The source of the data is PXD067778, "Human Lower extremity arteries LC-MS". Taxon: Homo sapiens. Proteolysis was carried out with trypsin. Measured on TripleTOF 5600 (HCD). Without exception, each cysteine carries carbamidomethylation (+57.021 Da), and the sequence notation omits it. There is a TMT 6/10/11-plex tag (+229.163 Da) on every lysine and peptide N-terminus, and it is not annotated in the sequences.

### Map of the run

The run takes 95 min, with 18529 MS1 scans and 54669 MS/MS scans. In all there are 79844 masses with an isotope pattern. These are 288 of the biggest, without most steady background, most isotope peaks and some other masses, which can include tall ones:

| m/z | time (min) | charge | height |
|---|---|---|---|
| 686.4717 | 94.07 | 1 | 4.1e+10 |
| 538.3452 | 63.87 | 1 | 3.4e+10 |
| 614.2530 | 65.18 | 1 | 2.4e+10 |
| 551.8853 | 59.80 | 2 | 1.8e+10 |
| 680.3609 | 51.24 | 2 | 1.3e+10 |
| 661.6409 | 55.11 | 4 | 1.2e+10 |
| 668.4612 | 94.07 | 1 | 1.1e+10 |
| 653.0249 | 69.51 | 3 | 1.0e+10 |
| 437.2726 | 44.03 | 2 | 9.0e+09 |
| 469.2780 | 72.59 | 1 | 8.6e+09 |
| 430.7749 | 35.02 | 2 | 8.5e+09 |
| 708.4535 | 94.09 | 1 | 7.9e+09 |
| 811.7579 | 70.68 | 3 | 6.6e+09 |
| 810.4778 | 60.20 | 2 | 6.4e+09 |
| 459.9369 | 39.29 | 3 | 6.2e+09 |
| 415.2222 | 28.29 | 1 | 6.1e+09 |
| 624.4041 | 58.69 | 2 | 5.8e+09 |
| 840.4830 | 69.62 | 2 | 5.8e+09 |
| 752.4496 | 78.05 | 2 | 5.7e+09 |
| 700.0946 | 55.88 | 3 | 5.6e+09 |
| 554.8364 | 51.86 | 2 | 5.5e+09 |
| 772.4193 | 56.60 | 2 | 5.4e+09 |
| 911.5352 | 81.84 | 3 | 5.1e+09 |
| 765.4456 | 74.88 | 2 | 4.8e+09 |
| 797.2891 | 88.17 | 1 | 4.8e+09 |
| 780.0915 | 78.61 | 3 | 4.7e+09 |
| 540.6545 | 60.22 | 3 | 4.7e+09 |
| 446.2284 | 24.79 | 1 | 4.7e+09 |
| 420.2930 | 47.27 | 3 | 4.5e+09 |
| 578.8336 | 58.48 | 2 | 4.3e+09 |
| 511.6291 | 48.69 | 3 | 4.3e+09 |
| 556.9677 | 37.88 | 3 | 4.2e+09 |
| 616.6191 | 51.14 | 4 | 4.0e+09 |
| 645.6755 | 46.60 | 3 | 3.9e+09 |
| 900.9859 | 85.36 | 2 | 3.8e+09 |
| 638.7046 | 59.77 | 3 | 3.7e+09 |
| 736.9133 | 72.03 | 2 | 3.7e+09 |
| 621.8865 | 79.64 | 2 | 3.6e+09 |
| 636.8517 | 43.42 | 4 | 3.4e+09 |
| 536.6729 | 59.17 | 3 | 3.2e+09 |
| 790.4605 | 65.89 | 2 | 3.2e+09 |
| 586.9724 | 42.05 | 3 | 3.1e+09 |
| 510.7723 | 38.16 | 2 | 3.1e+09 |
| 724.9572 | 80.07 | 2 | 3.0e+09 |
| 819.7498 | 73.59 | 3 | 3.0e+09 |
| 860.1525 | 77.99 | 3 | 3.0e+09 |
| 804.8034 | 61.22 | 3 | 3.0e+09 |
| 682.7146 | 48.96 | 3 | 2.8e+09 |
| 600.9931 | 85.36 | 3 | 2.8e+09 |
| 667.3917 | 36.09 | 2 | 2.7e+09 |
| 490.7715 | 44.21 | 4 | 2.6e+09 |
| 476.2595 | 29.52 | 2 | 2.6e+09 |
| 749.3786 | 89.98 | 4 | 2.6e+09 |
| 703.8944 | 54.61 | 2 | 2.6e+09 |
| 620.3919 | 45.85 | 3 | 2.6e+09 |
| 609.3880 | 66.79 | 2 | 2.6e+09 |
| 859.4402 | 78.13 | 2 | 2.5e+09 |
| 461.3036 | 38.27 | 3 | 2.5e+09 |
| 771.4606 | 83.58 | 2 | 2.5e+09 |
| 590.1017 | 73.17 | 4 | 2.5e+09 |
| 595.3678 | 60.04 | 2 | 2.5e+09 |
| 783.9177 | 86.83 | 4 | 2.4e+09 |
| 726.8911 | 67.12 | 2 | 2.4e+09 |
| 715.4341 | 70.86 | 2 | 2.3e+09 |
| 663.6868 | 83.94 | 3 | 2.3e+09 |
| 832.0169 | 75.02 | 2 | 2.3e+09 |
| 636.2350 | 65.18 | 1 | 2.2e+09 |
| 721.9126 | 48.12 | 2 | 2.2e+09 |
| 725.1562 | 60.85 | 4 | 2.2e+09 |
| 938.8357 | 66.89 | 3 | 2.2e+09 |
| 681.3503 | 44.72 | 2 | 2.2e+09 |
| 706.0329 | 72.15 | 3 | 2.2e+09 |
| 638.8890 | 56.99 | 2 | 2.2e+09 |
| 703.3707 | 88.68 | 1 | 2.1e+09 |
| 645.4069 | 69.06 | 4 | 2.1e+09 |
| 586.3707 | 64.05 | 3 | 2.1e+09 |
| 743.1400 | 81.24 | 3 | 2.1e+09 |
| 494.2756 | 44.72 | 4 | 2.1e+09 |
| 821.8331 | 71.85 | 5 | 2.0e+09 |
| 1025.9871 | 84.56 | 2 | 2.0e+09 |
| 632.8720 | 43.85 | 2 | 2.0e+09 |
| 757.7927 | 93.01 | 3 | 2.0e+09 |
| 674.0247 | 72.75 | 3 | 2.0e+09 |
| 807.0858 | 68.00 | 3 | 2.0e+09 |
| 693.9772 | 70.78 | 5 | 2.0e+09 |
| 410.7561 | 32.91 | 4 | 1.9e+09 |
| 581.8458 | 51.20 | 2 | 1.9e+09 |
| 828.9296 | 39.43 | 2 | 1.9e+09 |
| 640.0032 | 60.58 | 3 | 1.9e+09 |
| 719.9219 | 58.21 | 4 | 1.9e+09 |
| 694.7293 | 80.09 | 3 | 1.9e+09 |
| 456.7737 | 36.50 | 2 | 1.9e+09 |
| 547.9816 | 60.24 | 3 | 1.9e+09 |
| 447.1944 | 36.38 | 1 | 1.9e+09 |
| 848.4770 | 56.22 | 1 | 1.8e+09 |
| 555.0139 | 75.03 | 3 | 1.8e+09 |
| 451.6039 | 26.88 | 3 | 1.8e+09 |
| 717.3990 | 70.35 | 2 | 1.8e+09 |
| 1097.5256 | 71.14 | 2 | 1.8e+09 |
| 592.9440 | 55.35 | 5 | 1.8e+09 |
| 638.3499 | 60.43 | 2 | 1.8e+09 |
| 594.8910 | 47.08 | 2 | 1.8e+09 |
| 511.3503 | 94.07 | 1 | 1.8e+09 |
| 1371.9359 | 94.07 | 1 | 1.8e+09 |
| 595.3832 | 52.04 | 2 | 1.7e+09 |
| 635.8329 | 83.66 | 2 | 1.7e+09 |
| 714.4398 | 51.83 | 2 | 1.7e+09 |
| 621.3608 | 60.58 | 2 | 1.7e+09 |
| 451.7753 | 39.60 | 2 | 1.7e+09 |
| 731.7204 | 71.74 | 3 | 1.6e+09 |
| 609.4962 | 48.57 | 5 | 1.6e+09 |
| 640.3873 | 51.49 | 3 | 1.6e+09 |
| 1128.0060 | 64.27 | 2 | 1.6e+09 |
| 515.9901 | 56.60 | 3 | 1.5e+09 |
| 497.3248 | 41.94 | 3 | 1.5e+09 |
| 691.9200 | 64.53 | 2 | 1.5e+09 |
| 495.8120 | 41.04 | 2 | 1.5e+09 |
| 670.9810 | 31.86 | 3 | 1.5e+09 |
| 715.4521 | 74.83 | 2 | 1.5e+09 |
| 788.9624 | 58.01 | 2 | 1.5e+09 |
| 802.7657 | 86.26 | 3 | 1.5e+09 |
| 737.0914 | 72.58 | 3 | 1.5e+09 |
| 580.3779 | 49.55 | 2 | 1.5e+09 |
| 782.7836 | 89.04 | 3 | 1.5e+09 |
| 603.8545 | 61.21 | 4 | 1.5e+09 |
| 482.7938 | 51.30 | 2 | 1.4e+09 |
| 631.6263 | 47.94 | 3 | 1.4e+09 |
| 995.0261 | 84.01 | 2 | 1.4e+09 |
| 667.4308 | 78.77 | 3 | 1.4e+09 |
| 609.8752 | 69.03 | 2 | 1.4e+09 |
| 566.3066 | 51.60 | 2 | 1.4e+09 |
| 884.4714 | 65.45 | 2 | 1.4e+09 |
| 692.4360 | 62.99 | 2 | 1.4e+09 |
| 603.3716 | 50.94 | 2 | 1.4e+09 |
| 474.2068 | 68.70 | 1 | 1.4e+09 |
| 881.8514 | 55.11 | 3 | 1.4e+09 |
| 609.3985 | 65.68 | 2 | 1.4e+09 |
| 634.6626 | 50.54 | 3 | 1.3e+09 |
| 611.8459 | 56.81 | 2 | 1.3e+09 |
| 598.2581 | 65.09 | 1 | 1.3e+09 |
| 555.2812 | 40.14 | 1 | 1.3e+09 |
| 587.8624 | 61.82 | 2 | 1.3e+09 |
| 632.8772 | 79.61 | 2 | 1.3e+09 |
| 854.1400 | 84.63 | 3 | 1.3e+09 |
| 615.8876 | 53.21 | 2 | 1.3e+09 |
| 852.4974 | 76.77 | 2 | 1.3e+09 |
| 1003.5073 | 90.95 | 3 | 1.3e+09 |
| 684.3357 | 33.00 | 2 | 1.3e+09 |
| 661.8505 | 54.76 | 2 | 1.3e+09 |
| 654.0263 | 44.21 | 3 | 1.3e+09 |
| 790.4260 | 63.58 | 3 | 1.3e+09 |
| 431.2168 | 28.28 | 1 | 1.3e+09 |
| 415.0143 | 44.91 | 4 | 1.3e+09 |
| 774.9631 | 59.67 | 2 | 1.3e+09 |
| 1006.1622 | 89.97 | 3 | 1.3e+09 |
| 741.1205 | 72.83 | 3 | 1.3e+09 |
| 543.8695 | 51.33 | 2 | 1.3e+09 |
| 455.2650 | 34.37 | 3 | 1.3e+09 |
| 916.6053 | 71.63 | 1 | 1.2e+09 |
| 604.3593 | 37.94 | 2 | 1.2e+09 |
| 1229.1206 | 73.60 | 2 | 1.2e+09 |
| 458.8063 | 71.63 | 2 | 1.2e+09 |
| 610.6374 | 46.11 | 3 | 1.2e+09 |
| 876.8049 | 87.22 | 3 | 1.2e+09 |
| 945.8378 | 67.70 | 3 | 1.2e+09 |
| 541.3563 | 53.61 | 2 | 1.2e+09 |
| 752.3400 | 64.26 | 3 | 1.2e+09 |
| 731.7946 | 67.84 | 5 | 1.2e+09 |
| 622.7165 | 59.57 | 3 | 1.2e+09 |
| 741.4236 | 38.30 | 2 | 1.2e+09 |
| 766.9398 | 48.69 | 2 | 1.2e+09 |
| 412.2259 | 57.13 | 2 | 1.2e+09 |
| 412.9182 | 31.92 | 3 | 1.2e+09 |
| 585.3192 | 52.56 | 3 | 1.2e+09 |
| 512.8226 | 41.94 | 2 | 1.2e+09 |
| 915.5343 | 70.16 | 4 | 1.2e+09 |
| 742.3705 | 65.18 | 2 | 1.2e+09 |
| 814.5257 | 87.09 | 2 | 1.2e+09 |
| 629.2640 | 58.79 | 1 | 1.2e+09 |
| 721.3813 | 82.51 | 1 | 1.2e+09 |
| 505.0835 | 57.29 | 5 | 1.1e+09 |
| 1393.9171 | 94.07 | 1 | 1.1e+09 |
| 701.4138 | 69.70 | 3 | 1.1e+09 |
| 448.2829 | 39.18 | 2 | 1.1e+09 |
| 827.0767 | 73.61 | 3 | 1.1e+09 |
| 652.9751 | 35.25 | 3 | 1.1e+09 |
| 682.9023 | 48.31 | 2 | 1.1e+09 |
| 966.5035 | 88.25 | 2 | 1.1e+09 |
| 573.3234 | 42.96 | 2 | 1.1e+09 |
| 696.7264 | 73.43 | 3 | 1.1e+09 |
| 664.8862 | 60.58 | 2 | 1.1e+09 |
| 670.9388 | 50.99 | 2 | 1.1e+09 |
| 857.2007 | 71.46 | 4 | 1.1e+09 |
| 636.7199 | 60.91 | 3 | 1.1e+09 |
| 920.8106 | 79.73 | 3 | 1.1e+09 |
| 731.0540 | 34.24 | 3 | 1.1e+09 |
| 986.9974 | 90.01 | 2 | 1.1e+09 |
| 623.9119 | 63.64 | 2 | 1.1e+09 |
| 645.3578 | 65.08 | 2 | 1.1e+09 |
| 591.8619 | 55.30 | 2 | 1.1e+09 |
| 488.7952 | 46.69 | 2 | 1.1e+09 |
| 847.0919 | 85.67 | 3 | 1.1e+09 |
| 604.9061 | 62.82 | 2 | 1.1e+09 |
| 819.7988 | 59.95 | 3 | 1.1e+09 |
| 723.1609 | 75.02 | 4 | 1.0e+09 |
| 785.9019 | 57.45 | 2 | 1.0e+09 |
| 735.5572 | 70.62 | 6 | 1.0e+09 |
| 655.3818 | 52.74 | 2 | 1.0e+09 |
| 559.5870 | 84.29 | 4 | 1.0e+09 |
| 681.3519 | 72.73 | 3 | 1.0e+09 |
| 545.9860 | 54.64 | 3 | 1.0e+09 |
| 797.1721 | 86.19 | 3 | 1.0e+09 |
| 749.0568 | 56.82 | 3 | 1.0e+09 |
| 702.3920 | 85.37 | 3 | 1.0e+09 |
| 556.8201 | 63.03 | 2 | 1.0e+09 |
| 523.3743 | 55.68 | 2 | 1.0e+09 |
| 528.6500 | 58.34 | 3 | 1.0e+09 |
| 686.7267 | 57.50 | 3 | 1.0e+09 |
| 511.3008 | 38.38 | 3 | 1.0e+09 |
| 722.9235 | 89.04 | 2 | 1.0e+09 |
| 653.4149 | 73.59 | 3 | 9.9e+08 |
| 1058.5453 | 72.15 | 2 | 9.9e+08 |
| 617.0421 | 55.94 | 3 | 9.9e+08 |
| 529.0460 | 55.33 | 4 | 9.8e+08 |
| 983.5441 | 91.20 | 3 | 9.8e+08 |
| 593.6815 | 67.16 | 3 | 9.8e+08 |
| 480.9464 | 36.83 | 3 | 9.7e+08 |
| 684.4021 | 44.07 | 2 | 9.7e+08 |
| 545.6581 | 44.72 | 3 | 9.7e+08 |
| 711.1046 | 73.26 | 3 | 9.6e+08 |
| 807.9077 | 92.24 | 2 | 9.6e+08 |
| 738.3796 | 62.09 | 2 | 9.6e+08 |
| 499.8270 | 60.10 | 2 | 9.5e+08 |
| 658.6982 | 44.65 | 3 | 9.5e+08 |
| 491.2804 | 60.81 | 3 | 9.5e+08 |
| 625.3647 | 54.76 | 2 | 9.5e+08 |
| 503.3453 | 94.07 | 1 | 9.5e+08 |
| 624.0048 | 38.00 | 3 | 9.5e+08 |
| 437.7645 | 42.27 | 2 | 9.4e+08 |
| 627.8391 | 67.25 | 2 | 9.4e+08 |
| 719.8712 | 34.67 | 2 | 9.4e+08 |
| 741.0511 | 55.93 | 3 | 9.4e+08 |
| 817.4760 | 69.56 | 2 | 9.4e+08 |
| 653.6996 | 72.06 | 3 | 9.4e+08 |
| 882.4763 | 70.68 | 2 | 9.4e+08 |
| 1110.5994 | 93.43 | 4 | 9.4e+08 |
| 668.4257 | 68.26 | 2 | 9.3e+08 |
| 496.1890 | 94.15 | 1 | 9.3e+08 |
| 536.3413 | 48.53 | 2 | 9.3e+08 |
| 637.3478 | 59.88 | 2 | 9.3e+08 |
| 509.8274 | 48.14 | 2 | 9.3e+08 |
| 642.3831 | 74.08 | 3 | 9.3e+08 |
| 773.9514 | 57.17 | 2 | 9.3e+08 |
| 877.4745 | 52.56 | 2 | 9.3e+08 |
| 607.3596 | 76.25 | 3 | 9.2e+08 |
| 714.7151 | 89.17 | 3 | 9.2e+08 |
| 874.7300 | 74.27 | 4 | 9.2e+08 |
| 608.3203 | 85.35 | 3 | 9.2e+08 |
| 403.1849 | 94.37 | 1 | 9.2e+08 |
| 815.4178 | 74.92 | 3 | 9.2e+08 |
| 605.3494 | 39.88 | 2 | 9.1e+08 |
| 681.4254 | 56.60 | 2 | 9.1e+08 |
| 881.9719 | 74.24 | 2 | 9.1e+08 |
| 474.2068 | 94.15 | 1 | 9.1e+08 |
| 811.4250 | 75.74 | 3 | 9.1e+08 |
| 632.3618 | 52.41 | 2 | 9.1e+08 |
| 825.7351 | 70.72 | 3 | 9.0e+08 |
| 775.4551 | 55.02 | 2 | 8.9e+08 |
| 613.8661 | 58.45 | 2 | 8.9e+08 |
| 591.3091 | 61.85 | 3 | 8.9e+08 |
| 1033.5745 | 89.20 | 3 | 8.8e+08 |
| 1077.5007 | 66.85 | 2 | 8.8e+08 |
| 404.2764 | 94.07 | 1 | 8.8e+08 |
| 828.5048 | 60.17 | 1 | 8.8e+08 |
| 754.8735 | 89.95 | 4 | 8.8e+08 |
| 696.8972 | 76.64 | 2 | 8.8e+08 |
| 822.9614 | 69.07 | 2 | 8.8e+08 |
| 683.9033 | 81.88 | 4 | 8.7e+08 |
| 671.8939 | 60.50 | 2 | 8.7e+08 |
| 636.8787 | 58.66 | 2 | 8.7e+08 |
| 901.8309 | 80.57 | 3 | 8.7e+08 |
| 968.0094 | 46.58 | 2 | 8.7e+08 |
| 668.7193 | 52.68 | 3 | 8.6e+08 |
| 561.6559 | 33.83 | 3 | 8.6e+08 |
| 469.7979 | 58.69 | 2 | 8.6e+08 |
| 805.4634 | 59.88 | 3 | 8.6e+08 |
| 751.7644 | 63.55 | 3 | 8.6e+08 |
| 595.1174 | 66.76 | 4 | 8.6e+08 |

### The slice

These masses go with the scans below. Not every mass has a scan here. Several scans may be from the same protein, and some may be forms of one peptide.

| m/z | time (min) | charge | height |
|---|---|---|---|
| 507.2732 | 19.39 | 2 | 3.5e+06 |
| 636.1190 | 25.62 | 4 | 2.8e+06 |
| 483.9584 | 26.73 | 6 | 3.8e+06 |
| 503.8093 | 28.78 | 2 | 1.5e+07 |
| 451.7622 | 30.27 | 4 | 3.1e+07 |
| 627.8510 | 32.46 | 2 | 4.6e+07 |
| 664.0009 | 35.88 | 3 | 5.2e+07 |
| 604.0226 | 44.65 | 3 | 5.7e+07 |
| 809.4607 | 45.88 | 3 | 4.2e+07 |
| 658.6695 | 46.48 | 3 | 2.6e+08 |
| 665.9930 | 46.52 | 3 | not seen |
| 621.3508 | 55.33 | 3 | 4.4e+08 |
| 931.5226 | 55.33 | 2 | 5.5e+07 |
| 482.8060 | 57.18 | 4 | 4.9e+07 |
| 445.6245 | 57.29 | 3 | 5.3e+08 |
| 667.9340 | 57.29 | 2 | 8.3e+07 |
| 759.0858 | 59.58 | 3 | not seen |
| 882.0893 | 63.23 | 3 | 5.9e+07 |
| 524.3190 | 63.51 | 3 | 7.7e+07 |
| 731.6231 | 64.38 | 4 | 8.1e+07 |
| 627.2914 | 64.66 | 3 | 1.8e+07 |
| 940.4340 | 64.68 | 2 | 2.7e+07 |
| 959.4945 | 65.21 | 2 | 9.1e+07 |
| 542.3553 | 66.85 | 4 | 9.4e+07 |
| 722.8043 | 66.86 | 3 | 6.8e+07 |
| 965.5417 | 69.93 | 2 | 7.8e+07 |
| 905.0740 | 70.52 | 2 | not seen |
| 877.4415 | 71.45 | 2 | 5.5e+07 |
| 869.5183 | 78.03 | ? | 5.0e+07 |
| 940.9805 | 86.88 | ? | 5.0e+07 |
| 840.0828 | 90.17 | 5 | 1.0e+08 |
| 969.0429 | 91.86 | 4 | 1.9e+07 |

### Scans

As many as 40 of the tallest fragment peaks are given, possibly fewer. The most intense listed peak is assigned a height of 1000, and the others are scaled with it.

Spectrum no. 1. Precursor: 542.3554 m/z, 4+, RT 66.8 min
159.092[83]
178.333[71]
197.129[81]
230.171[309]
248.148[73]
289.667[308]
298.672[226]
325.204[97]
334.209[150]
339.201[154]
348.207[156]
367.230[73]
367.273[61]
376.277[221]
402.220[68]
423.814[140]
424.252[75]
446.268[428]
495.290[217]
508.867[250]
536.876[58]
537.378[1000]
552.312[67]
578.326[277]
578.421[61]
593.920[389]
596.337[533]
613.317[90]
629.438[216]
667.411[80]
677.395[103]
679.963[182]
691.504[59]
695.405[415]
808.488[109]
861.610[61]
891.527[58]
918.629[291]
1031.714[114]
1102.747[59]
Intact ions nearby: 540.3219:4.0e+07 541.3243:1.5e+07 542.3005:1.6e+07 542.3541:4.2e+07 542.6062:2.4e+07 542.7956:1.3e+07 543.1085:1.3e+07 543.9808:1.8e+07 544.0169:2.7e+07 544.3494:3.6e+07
Peptide call: HGATVLTALGGILKK 99%
Fragment matches:
- y1, 376.277
- y2^2, 367.273
- y3^2, 423.814
- y5^2, 508.867
- y6^2, 537.378
- y7^2, 593.920
- y8^2, 629.438
- y9^2, 679.963
- b1, 367.230
- b2, 424.252
- b3, 495.290
- b3^2, 248.148
- b4, 596.337
- b4^2, 298.672
- b5, 695.405
- b5^2, 348.207
- b6, 808.488
- b4-H2O, 578.326
- b4-H2O^2, 289.667
- b5-H2O, 677.395
- b5-H2O^2, 339.201
- b7-H2O, 891.527
- b7-H2O^2, 446.268
- a5, 667.411
- cleaved tag, 230.171

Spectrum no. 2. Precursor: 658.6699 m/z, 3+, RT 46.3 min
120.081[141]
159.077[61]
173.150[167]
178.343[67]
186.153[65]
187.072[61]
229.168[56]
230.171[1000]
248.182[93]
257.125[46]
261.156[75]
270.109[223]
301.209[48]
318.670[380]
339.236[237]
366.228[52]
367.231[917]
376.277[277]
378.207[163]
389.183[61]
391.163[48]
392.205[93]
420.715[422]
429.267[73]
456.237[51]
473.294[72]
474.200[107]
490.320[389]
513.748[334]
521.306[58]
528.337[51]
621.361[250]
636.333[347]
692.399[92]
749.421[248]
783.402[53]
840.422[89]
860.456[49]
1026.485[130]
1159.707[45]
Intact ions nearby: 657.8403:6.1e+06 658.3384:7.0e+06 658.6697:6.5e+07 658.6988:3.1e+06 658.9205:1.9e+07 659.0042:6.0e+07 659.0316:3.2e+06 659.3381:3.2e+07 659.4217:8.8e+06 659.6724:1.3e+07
Peptide call: HPGDFGADAQGAMNK 99%
Fragment matches:
- y1, 376.277
- y2, 490.320
- y3, 621.361
- y4, 692.399
- y5, 749.421
- b1, 367.231
- b3, 521.306
- b3^2, 261.156
- b4, 636.333
- b4^2, 318.670
- b5, 783.402
- b5^2, 392.205
- b6, 840.422
- b6^2, 420.715
- b7^2, 456.237
- b8, 1026.485
- b8^2, 513.748
- y2-NH3, 473.294
- y6-NH3, 860.456
- a1, 339.236
- int(AD-CO), 159.077
- int(AD), 187.072
- int(AQG), 257.125
- int(PGD), 270.109
- int(DFGA), 391.163
- int(PGDFG), 474.200
- immonium F, 120.081
- cleaved tag, 230.171

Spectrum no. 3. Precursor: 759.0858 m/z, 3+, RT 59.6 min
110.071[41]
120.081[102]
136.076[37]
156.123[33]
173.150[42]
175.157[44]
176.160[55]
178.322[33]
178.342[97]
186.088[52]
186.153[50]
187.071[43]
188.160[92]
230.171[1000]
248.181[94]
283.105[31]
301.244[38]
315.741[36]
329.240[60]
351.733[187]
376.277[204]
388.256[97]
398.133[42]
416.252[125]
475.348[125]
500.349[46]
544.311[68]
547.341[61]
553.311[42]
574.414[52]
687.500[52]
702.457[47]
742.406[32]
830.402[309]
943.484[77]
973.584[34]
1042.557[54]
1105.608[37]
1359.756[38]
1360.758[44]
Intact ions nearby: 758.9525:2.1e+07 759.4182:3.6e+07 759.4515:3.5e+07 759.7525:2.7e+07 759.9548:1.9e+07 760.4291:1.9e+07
Peptide call: KDMASNYKELGFQG 60% / anything else 40%
Fragment matches:
- b2, 702.457
- b2^2, 351.733
- b6, 1105.608
- b6^2, 553.311
- y2-H2O, 186.088
- y2-NH3, 187.071
- b6-H2O^2, 544.311
- immonium F, 120.081
- immonium Y, 136.076
- cleaved tag, 230.171
Likely also present: WQGNDIVVK, 2+, precursor 758.95. Ions: y1 376.277, y2 475.348, y3 574.414, y4 687.500, b5 830.402, b6 943.484, y7 973.584, b7 1042.557

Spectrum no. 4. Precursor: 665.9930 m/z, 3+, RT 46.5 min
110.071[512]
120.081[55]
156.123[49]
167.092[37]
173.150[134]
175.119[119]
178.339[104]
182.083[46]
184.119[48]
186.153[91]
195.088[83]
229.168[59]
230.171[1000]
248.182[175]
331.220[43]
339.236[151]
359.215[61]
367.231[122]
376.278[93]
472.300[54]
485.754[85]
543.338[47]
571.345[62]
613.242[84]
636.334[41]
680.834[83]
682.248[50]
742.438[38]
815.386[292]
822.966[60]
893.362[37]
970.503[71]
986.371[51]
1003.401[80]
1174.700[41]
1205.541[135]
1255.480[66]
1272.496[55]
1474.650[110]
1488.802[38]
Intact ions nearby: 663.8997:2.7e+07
Peptide call: unassigned

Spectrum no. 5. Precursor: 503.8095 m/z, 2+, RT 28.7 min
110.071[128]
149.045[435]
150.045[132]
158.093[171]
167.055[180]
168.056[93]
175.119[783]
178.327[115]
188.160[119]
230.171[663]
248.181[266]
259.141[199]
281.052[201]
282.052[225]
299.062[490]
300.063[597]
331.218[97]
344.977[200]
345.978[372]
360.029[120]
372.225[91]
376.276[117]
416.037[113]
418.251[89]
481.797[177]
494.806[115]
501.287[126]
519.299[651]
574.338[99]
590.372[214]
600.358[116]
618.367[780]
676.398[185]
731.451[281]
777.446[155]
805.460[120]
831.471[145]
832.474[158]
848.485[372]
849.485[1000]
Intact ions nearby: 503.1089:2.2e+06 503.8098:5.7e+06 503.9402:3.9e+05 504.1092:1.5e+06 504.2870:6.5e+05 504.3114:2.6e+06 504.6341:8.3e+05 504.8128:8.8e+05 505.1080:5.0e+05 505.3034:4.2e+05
Peptide call: TSTVLTR 99%
Fragment matches:
- y1, 175.119
- y6, 676.398
- b1, 331.218
- b2, 418.251
- b3, 519.299
- b4, 618.367
- b5, 731.451
- y1-NH3, 158.093
- y2-NH3, 259.141
- y3-NH3, 372.225
- b3-H2O, 501.287
- b4-H2O, 600.358
- a4, 590.372
- prec-H2O^2, 494.806
- cleaved tag, 230.171

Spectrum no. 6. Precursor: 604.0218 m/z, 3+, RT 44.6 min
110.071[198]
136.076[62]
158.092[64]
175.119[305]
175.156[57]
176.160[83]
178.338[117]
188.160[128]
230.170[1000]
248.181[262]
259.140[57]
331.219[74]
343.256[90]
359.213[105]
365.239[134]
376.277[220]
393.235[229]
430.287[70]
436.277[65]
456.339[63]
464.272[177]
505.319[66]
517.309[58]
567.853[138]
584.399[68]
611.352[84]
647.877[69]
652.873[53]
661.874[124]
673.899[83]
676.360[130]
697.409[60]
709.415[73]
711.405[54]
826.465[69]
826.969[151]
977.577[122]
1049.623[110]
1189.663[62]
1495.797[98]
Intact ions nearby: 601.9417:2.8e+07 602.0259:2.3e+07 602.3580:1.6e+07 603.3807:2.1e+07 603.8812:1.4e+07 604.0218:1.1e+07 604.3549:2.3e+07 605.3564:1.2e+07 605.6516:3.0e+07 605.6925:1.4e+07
Peptide call: YAPDKTSTVLTR 99%
Fragment matches:
- y1, 175.119
- y8^2, 567.853
- y10^2, 673.899
- y11^2, 709.415
- b1, 393.235
- b2, 464.272
- b4, 676.360
- b5^2, 517.309
- b7^2, 611.352
- b8^2, 661.874
- b9^2, 711.405
- y1-NH3, 158.092
- y2-NH3, 259.140
- b8-H2O^2, 652.873
- a1, 365.239
- a2, 436.277
- immonium Y, 136.076
- cleaved tag, 230.170

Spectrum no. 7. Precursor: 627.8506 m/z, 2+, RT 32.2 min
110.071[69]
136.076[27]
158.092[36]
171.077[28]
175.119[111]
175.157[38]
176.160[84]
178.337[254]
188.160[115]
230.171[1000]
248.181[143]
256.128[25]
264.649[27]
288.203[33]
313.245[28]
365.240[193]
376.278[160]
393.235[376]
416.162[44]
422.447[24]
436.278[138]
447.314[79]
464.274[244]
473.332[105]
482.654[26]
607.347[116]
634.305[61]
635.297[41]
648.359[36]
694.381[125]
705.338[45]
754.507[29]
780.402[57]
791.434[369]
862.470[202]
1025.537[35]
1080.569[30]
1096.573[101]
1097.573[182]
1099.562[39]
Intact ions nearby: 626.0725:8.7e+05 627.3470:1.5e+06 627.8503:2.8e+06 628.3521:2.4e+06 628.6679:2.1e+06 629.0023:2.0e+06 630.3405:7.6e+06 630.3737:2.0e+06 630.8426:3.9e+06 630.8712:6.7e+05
Peptide call: YAPSCAK 99%
Fragment matches:
- y1, 376.278
- y2, 447.314
- y3, 607.347
- y4, 694.381
- y5, 791.434
- y6, 862.470
- b1, 393.235
- b2, 464.274
- b4, 648.359
- a1, 365.240
- a2, 436.278
- int(APS), 256.128
- int(APSC), 416.162
- immonium Y, 136.076
- cleaved tag, 230.171

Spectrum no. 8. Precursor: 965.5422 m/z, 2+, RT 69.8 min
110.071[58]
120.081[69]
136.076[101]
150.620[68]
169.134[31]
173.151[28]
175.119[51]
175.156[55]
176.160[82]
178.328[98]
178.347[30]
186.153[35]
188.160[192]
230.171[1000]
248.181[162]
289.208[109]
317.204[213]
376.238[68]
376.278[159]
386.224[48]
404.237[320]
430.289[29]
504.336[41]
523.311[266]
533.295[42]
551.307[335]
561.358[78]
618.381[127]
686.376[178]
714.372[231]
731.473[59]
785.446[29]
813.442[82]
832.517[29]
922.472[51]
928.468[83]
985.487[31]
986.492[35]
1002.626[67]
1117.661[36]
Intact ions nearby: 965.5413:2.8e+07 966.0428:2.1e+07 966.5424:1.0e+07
Peptide call: not identified

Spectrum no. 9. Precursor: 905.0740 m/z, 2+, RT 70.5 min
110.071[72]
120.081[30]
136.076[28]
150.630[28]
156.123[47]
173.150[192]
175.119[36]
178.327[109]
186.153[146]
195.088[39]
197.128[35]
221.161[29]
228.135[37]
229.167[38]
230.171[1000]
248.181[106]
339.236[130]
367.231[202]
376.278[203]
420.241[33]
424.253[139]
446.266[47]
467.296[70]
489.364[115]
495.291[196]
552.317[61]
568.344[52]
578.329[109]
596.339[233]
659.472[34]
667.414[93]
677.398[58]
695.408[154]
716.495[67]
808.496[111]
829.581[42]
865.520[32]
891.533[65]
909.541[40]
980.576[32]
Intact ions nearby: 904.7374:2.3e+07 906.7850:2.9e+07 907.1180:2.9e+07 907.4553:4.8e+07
Relative to scan 1, the neutral mass is about 357.26 Da lighter. The peaks in common include scan 1's b1, b2, b3, b4, b5, b6 and y1.
Peptide call: HGATVLTALGGILK 99%
Fragment matches:
- y1, 376.278
- y2, 489.364
- y4, 659.472
- y5, 716.495
- y6, 829.581
- b1, 367.231
- b2, 424.253
- b3, 495.291
- b4, 596.339
- b5, 695.408
- b6, 808.496
- b7, 909.541
- b8, 980.576
- b4-H2O, 578.329
- b5-H2O, 677.398
- b7-H2O, 891.533
- b7-H2O^2, 446.266
- a1, 339.236
- a3, 467.296
- a4, 568.344
- a5, 667.414
- int(LGG), 228.135
- immonium H, 110.071
- cleaved tag, 230.171

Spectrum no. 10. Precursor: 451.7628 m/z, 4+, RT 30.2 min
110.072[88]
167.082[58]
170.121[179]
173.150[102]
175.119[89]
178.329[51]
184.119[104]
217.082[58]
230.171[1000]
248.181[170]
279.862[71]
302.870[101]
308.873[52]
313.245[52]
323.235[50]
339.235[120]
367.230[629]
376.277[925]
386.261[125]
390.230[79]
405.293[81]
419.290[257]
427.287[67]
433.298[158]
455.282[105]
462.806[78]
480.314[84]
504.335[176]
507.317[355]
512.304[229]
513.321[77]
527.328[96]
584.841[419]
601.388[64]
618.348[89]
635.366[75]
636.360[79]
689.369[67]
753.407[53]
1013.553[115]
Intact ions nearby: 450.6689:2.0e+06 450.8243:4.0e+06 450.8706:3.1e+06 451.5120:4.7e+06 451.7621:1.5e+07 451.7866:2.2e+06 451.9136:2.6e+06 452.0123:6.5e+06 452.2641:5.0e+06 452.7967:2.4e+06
Peptide call: HLKSEDEMK 99%
Fragment matches:
- y1, 376.277
- y2, 507.317
- y3, 636.360
- b1, 367.230
- b1^2, 184.119
- b2, 480.314
- b3^2, 419.290
- b3^3, 279.862
- b4^2, 462.806
- b4^3, 308.873
- b5^2, 527.328
- b6^2, 584.841
- b6^3, 390.230
- y3-H2O, 618.348
- a1, 339.235
- int(SE), 217.082
- int(KSED), 689.369
- immonium H, 110.072
- cleaved tag, 230.171

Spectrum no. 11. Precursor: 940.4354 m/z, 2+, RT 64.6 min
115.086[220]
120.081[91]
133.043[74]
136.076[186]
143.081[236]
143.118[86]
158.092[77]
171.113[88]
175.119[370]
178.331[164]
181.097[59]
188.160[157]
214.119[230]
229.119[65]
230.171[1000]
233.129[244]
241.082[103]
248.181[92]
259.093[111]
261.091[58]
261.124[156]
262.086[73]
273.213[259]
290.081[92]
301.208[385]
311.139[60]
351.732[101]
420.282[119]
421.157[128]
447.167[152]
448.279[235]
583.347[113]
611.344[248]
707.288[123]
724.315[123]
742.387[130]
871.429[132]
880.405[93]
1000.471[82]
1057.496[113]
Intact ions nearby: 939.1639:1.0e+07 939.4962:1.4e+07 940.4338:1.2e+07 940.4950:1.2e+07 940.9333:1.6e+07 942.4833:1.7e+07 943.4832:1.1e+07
Peptide call: AFYMEEGVPYCER 99%
Fragment matches:
- y1, 175.119
- y5, 724.315
- y7, 880.405
- b1, 301.208
- b2, 448.279
- b3, 611.344
- b4, 742.387
- b5, 871.429
- b6, 1000.471
- b7, 1057.496
- y1-NH3, 158.092
- y3-NH3, 447.167
- y5-NH3, 707.288
- a1, 273.213
- a2, 420.282
- a3, 583.347
- int(PY-CO), 233.129
- int(EE-H2O), 241.082
- int(EE), 259.093
- int(ME), 261.091
- int(PY), 261.124
- int(CE-CO), 262.086
- int(CE), 290.081
- int(FY), 311.139
- int(PYC), 421.157
- immonium F, 120.081
- immonium C(cam), 133.043
- immonium Y, 136.076
- cleaved tag, 230.171

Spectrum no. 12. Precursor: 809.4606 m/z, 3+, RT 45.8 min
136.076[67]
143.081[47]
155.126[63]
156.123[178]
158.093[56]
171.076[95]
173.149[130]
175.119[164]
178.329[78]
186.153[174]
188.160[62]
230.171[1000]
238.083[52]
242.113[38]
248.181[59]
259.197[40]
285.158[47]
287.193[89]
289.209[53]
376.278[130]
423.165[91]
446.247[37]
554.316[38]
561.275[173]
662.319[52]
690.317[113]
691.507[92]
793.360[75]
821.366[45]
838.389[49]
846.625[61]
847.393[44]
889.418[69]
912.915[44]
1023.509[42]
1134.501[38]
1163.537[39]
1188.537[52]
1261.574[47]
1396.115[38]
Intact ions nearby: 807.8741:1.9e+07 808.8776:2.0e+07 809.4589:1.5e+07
Peptide call: SEDEMKASEDLKK 99%
Fragment matches:
- y1, 376.278
- y3, 846.625
- b2, 446.247
- b3, 561.275
- b4, 690.317
- b5, 821.366
- a1, 289.209
- a4, 662.319
- a5, 793.360
- cleaved tag, 230.171

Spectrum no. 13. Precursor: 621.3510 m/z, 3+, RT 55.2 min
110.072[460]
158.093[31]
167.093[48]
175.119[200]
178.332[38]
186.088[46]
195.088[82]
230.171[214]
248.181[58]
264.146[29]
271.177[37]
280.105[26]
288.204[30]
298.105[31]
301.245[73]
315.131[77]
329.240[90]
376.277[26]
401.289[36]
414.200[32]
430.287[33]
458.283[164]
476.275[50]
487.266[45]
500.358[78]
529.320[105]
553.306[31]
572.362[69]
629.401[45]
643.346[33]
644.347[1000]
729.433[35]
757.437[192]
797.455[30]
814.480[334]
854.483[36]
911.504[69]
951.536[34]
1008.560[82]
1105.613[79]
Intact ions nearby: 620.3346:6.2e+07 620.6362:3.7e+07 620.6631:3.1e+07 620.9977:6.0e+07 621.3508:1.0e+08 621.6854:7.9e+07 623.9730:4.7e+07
Peptide call: VEADIPGHGQEVLIR 99%
Fragment matches:
- y1, 175.119
- y2, 288.204
- y3, 401.289
- y4, 500.358
- y5, 629.401
- y7, 814.480
- y8, 951.536
- y8^2, 476.275
- y9, 1008.560
- y10, 1105.613
- b1, 329.240
- b2, 458.283
- b3, 529.320
- b4, 644.347
- b5, 757.437
- b6, 854.483
- b7, 911.504
- y1-NH3, 158.093
- y2-NH3, 271.177
- y7-NH3, 797.455
- a1, 301.245
- a2, 430.287
- a5, 729.433
- int(GH-CO), 167.093
- int(GQ), 186.088
- int(GH), 195.088
- int(GQE), 315.131
- int(GQEV), 414.200
- immonium H, 110.072
- cleaved tag, 230.171

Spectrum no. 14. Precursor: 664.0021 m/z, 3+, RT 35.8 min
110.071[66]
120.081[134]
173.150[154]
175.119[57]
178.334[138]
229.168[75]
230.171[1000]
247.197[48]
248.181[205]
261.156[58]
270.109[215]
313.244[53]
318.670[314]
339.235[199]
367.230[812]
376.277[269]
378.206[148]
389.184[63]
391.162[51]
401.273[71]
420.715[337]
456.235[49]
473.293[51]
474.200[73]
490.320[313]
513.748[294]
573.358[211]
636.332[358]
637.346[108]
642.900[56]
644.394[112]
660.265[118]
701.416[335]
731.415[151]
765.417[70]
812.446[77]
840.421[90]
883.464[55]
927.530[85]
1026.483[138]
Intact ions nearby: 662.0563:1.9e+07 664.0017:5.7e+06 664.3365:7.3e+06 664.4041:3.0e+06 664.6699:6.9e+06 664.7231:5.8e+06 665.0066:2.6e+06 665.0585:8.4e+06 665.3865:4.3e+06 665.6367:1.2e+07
Relative to scan 2, this peptide measures about 16.00 Da heavier. Recurring here: scan 2's b4^2, b6, b6^2, b7^2, b8, b8^2, y1 and y2. Shifted by that mass: scan 2's y5 to 765.417.
Peptide call: HPGDFGADAQGAM(+15.99)NK 99%
Fragment matches:
- y1, 376.277
- y2, 490.320
- y5, 765.417
- b1, 367.230
- b3^2, 261.156
- b4, 636.332
- b4^2, 318.670
- b6, 840.421
- b6^2, 420.715
- b7^2, 456.235
- b8, 1026.483
- b8^2, 513.748
- y2-NH3, 473.293
- y3-CH4SO, 573.358
- y4-CH4SO, 644.394
- y5-CH4SO, 701.416
- a1, 339.235
- int(PGD), 270.109
- int(DFGA), 391.162
- int(PGDFG), 474.200
- immonium H, 110.071
- immonium F, 120.081
- cleaved tag, 230.171

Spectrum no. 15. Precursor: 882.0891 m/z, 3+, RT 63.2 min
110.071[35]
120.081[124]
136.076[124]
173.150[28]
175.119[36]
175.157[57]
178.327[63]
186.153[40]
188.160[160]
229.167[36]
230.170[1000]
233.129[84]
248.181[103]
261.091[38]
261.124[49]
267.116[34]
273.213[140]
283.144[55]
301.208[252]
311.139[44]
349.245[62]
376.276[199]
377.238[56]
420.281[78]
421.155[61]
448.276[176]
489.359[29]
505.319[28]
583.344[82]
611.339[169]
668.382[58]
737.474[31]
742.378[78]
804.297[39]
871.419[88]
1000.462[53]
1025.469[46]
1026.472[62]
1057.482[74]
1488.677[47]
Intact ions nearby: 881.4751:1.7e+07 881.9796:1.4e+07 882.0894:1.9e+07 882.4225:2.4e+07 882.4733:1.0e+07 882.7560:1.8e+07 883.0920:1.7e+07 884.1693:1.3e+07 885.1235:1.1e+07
Against scan 11, this peptide measures about 764.39 Da heavier. Shared peaks include scan 11's b1, b2, b3, b4, b5, b6 and b7.
Peptide call: AFYMEEGVPYCERDYEK 99%
Fragment matches:
- y1, 376.276
- y2, 505.319
- y3, 668.382
- b1, 301.208
- b2, 448.276
- b3, 611.339
- b4, 742.378
- b5, 871.419
- b6, 1000.462
- b7, 1057.482
- a1, 273.213
- a2, 420.281
- a3, 583.344
- int(PY-CO), 233.129
- int(ME), 261.091
- int(PY), 261.124
- int(FY-CO), 283.144
- int(FY), 311.139
- int(PYC), 421.155
- immonium F, 120.081
- immonium Y, 136.076
- cleaved tag, 230.170

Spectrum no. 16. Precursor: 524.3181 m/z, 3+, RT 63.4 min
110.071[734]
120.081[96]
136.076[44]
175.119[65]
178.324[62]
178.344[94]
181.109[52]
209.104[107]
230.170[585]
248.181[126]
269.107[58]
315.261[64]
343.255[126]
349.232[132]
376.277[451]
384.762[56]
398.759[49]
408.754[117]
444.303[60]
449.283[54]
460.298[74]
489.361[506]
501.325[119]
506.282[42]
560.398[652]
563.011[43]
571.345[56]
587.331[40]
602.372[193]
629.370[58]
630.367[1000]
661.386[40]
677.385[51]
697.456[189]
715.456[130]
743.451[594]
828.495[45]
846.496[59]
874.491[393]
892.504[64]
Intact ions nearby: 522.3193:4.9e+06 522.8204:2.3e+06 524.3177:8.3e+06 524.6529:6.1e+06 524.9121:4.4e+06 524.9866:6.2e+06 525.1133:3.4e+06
Peptide call: ITGEIMHALK 99%
Fragment matches:
- y1, 376.277
- y2, 489.361
- y3, 560.398
- y4, 697.456
- y4^2, 349.232
- y5, 828.495
- b1, 343.255
- b2, 444.303
- b3, 501.325
- b4, 630.367
- b5, 743.451
- b6, 874.491
- b7^2, 506.282
- a1, 315.261
- a4, 602.372
- a5, 715.456
- a6, 846.496
- int(HA-CO), 181.109
- int(HA), 209.104
- int(MH), 269.107
- immonium H, 110.071
- cleaved tag, 230.170

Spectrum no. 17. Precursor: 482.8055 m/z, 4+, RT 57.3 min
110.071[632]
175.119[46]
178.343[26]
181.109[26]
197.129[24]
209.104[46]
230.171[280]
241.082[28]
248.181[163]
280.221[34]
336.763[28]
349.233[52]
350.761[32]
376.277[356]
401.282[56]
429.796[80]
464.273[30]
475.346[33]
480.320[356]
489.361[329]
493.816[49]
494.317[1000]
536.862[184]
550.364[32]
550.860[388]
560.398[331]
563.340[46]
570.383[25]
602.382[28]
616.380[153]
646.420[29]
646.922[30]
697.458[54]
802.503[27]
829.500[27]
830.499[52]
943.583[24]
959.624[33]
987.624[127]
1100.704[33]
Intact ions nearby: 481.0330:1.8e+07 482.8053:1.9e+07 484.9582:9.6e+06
Compared with scan 16, the neutral mass is about 357.26 Da heavier. Shared peaks include scan 16's y1, y2, y3, y4 and y4^2. Moved by the same mass: that scan's b4 to 987.624 (b5 here), b5 to 1100.704 (b6 here).
Peptide call: KITGEIMHALK 99%
Fragment matches:
- y1, 376.277
- y2, 489.361
- y3, 560.398
- y4, 697.458
- y4^2, 349.233
- b2^2, 350.761
- b3^2, 401.282
- b4^2, 429.796
- b5, 987.624
- b5^2, 494.317
- b6, 1100.704
- b6^2, 550.860
- b7^2, 616.380
- int(HA-CO), 181.109
- int(HA), 209.104
- immonium H, 110.071
- cleaved tag, 230.171

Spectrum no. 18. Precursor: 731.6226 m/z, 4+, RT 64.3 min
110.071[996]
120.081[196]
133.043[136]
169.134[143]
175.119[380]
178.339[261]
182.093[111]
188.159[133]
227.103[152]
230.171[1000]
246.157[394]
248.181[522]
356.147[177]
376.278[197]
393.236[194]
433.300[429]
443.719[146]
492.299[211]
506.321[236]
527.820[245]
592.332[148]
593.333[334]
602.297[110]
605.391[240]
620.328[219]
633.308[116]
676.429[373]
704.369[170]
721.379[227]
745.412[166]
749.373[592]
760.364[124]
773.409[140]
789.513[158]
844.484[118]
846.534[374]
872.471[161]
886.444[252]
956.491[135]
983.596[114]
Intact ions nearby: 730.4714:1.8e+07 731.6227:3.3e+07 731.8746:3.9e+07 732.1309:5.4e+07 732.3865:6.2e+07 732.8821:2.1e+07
Peptide call: YLVALGHAYHPEEFVCSQCGK 99%
Fragment matches:
- y1, 376.278
- y2, 433.300
- y3, 593.333
- b1, 393.236
- b2, 506.321
- b3, 605.391
- b4, 676.429
- b5, 789.513
- b6, 846.534
- b7, 983.596
- b7^2, 492.299
- b8^2, 527.820
- y4-NH3, 704.369
- int(PE), 227.103
- int(PEE), 356.147
- immonium H, 110.071
- immonium F, 120.081
- immonium C(cam), 133.043
- cleaved tag, 230.171

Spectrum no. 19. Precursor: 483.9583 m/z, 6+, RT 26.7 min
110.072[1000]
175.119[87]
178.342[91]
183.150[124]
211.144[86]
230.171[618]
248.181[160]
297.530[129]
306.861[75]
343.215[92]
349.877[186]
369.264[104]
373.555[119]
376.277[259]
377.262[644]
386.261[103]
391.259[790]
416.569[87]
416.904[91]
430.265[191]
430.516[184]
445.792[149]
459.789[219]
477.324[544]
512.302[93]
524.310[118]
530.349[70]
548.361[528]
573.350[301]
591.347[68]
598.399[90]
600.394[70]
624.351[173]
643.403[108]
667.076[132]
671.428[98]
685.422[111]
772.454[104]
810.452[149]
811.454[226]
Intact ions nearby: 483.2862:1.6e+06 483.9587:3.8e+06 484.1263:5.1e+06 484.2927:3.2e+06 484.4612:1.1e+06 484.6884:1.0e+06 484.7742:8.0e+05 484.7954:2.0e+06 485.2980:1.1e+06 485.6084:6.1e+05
Peptide call: KGHHEAEIKPLAQSHATK 65% / KGHHEAELKPLAQSHATK 35%
Mass alone cannot separate the I and L versions.
Fragment matches (first sequence):
- y1, 376.277
- y2, 477.324
- y3, 548.361
- y4, 685.422
- y4^2, 343.215
- y5, 772.454
- y9^2, 591.347
- b3^2, 391.259
- b4^2, 459.789
- b4^3, 306.861
- b5^2, 524.310
- b5^3, 349.877
- b6^3, 373.555
- b7^2, 624.351
- b7^3, 416.569
- b9^3, 573.350
- b12^3, 667.076
- y3-H2O, 530.349
- int(PL-CO), 183.150
- int(PL), 211.144
- int(EIK), 600.394
- int(AEIK), 671.428
- immonium H, 110.072
- cleaved tag, 230.171
- b7^3 13C, 416.904

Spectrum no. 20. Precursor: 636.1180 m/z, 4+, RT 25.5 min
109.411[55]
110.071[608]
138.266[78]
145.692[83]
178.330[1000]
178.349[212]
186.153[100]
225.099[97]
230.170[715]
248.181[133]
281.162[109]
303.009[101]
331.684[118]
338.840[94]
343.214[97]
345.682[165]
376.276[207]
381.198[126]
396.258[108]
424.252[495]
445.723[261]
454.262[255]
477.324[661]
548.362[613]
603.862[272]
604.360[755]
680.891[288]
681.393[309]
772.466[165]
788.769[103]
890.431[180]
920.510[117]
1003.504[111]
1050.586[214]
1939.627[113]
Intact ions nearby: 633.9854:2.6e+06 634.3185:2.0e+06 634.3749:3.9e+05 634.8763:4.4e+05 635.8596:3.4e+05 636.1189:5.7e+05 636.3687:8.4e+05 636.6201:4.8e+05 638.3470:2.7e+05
Peptide call: GHHEAEIKPLAQSHATK 65% / GHHEAELKPLAQSHATK 35%
Mass alone cannot separate the I and L versions.
Fragment matches (first sequence):
- y1, 376.276
- y2, 477.324
- y3, 548.362
- y4^2, 343.214
- b2, 424.252
- b3^2, 281.162
- b4^2, 345.682
- b5^2, 381.198
- b6, 890.431
- b6^2, 445.723
- b7, 1003.504
- b8^2, 680.891
- b8^3, 454.262
- b13-NH3^2, 920.510
- a2, 396.258
- int(SH), 225.099
- immonium H, 110.071
- cleaved tag, 230.170
- b8^2 13C, 681.393

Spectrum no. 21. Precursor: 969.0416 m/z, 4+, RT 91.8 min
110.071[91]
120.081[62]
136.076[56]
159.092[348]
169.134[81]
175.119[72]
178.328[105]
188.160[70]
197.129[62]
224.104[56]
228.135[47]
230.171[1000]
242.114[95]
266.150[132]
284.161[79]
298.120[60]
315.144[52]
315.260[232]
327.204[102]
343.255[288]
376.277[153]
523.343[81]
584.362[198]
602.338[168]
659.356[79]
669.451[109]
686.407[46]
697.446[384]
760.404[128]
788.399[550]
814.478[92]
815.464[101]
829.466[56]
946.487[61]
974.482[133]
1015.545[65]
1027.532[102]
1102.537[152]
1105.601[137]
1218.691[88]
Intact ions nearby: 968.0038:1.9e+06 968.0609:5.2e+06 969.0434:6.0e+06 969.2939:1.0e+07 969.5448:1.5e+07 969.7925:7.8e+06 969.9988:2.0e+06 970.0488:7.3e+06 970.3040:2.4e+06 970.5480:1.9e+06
Compared with scan 13, the neutral mass is about 2011.11 Da heavier. Shared peaks include that scan's y1, y7 and y10.
Peptide call: GLSDGEWQLVLNVWGKVEADIPGHGQEVLIR 90%
Fragment matches:
- y1, 175.119
- y7, 814.478
- y10, 1105.601
- y11, 1218.691
- b4, 602.338
- b5, 659.356
- b6, 788.399
- b7, 974.482
- b8, 1102.537
- a6, 760.404
- a7, 946.487
- int(VLN), 327.204
- immonium H, 110.071
- immonium W, 159.092
- cleaved tag, 230.171

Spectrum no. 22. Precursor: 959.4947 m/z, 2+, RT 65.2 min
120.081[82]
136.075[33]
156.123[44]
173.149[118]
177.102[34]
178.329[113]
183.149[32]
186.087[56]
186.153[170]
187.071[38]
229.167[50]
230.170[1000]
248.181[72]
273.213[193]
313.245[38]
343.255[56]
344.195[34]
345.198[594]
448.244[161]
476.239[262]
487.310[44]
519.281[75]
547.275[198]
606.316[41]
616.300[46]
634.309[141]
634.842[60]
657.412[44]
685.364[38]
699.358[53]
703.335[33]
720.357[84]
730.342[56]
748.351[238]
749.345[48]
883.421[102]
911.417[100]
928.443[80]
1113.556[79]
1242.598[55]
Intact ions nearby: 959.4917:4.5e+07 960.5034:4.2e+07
Peptide call: DMASNYKELGFQG 99%
Fragment matches:
- b1, 345.198
- b2, 476.239
- b3, 547.275
- b4, 634.309
- b5, 748.351
- b6, 911.417
- b7^2, 634.842
- b8^2, 699.358
- y2-H2O, 186.087
- y2-NH3, 187.071
- b4-H2O, 616.300
- b5-H2O, 730.342
- a2, 448.244
- a3, 519.281
- a4, 606.316
- a5, 720.357
- a6, 883.421
- int(KE), 487.310
- int(KELG), 657.412
- immonium F, 120.081
- immonium Y, 136.075
- cleaved tag, 230.170

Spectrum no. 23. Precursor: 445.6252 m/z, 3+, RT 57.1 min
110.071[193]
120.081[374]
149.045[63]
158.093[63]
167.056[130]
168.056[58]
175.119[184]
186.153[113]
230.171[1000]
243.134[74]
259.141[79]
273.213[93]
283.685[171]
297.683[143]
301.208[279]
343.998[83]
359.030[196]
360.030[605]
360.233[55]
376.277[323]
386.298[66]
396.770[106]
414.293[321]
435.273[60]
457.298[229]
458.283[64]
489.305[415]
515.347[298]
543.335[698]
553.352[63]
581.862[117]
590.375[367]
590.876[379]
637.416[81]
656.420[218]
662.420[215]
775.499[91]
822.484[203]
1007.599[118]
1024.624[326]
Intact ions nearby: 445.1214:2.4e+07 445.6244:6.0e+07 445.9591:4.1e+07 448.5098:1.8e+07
Peptide call: ALELFRK 95%
Fragment matches:
- y1, 376.277
- y4^2, 396.770
- b1, 301.208
- b2, 414.293
- b3, 543.335
- b4, 656.420
- y3-NH3, 662.420
- y4-NH3, 775.499
- a1, 273.213
- a2, 386.298
- immonium F, 120.081
- cleaved tag, 230.171

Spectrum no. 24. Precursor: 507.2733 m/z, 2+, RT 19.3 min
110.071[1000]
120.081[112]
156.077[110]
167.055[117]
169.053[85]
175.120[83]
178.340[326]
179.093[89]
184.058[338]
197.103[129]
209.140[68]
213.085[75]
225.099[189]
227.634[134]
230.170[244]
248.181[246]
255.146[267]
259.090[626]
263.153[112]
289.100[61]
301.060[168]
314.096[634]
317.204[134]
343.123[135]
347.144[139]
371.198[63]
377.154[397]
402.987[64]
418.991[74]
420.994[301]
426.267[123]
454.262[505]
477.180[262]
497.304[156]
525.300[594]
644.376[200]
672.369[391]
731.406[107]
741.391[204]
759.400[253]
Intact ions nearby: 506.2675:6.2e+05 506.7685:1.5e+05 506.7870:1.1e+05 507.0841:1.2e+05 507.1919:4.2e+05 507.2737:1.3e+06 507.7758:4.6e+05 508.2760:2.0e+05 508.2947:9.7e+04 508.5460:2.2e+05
Peptide call: SHAFSHV 95%
Fragment matches:
- y2, 255.146
- b1, 317.204
- b2, 454.262
- b3, 525.300
- b4, 672.369
- b5, 759.400
- b5-H2O, 741.391
- b5-H2O^2, 371.198
- a2, 426.267
- a3, 497.304
- a4, 644.376
- a5, 731.406
- int(SH-CO), 197.103
- int(SH), 225.099
- immonium H, 110.071
- immonium F, 120.081
- cleaved tag, 230.170

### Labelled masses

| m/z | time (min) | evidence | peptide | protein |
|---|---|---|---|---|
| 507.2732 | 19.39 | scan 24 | SHAFSHV | PDLIM7 |
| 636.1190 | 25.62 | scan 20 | GHHEAEIKPLAQSHATK (I or L uncertain) | MB |
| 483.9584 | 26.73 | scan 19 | KGHHEAEIKPLAQSHATK (I or L uncertain) | MB |
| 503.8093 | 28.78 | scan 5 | TSTVLTR | PDLIM7 |
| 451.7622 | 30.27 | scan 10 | HLKSEDEMK | MB |
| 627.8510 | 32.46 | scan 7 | YAPSCAK | PDLIM7 |
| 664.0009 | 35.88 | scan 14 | HPGDFGADAQGAM(+15.99)NK | MB |
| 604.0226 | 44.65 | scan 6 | YAPDKTSTVLTR | PDLIM7 |
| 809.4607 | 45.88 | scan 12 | SEDEMKASEDLKK | MB |
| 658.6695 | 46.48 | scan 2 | HPGDFGADAQGAMNK | MB |
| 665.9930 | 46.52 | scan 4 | unknown | - |
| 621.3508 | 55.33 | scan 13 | VEADIPGHGQEVLIR | MB |
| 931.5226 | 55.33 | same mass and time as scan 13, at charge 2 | VEADIPGHGQEVLIR | MB |
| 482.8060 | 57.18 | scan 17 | KITGEIMHALK | PDLIM7 |
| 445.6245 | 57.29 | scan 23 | ALELFRK | MB |
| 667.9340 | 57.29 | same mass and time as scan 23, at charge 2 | ALELFRK | MB |
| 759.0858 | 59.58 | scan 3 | KDMASNYKELGFQG (uncertain) | MB, if the peptide is right |
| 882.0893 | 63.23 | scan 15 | AFYMEEGVPYCERDYEK | PDLIM7 |
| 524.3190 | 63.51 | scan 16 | ITGEIMHALK | PDLIM7 |
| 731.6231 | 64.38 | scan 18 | YLVALGHAYHPEEFVCSQCGK | PDLIM7 |
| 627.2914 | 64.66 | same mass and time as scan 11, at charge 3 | AFYMEEGVPYCER | PDLIM7 |
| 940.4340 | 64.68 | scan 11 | AFYMEEGVPYCER | PDLIM7 |
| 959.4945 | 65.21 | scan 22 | DMASNYKELGFQG | MB |
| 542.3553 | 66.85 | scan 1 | HGATVLTALGGILKK | MB |
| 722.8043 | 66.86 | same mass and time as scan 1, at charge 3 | HGATVLTALGGILKK | MB |
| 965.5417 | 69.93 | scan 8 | unknown | - |
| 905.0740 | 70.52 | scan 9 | HGATVLTALGGILK | MB |
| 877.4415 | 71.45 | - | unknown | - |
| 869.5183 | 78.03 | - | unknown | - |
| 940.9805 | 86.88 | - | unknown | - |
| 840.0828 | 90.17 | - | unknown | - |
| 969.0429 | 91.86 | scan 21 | GLSDGEWQLVLNVWGKVEADIPGHGQEVLIR | MB |

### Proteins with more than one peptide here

- Scans 1, 2, 9, 10, 12, 13, 14, 19, 20, 21, 22 and 23: 11 peptides of Myoglobin (MB, P02144). These scans cover residues 2-32, 49-97 and 120-154 of its 154 residues. Scan 3 may belong here too.
- Scans 5, 6, 7, 11, 15, 16, 17, 18 and 24: 9 peptides of PDZ and LIM domain protein 7 (PDLIM7, Q9NR12). These scans cover residues 234-245, 293-313, 337-343, 347-357, 378-394 and 451-457 of its 457 residues.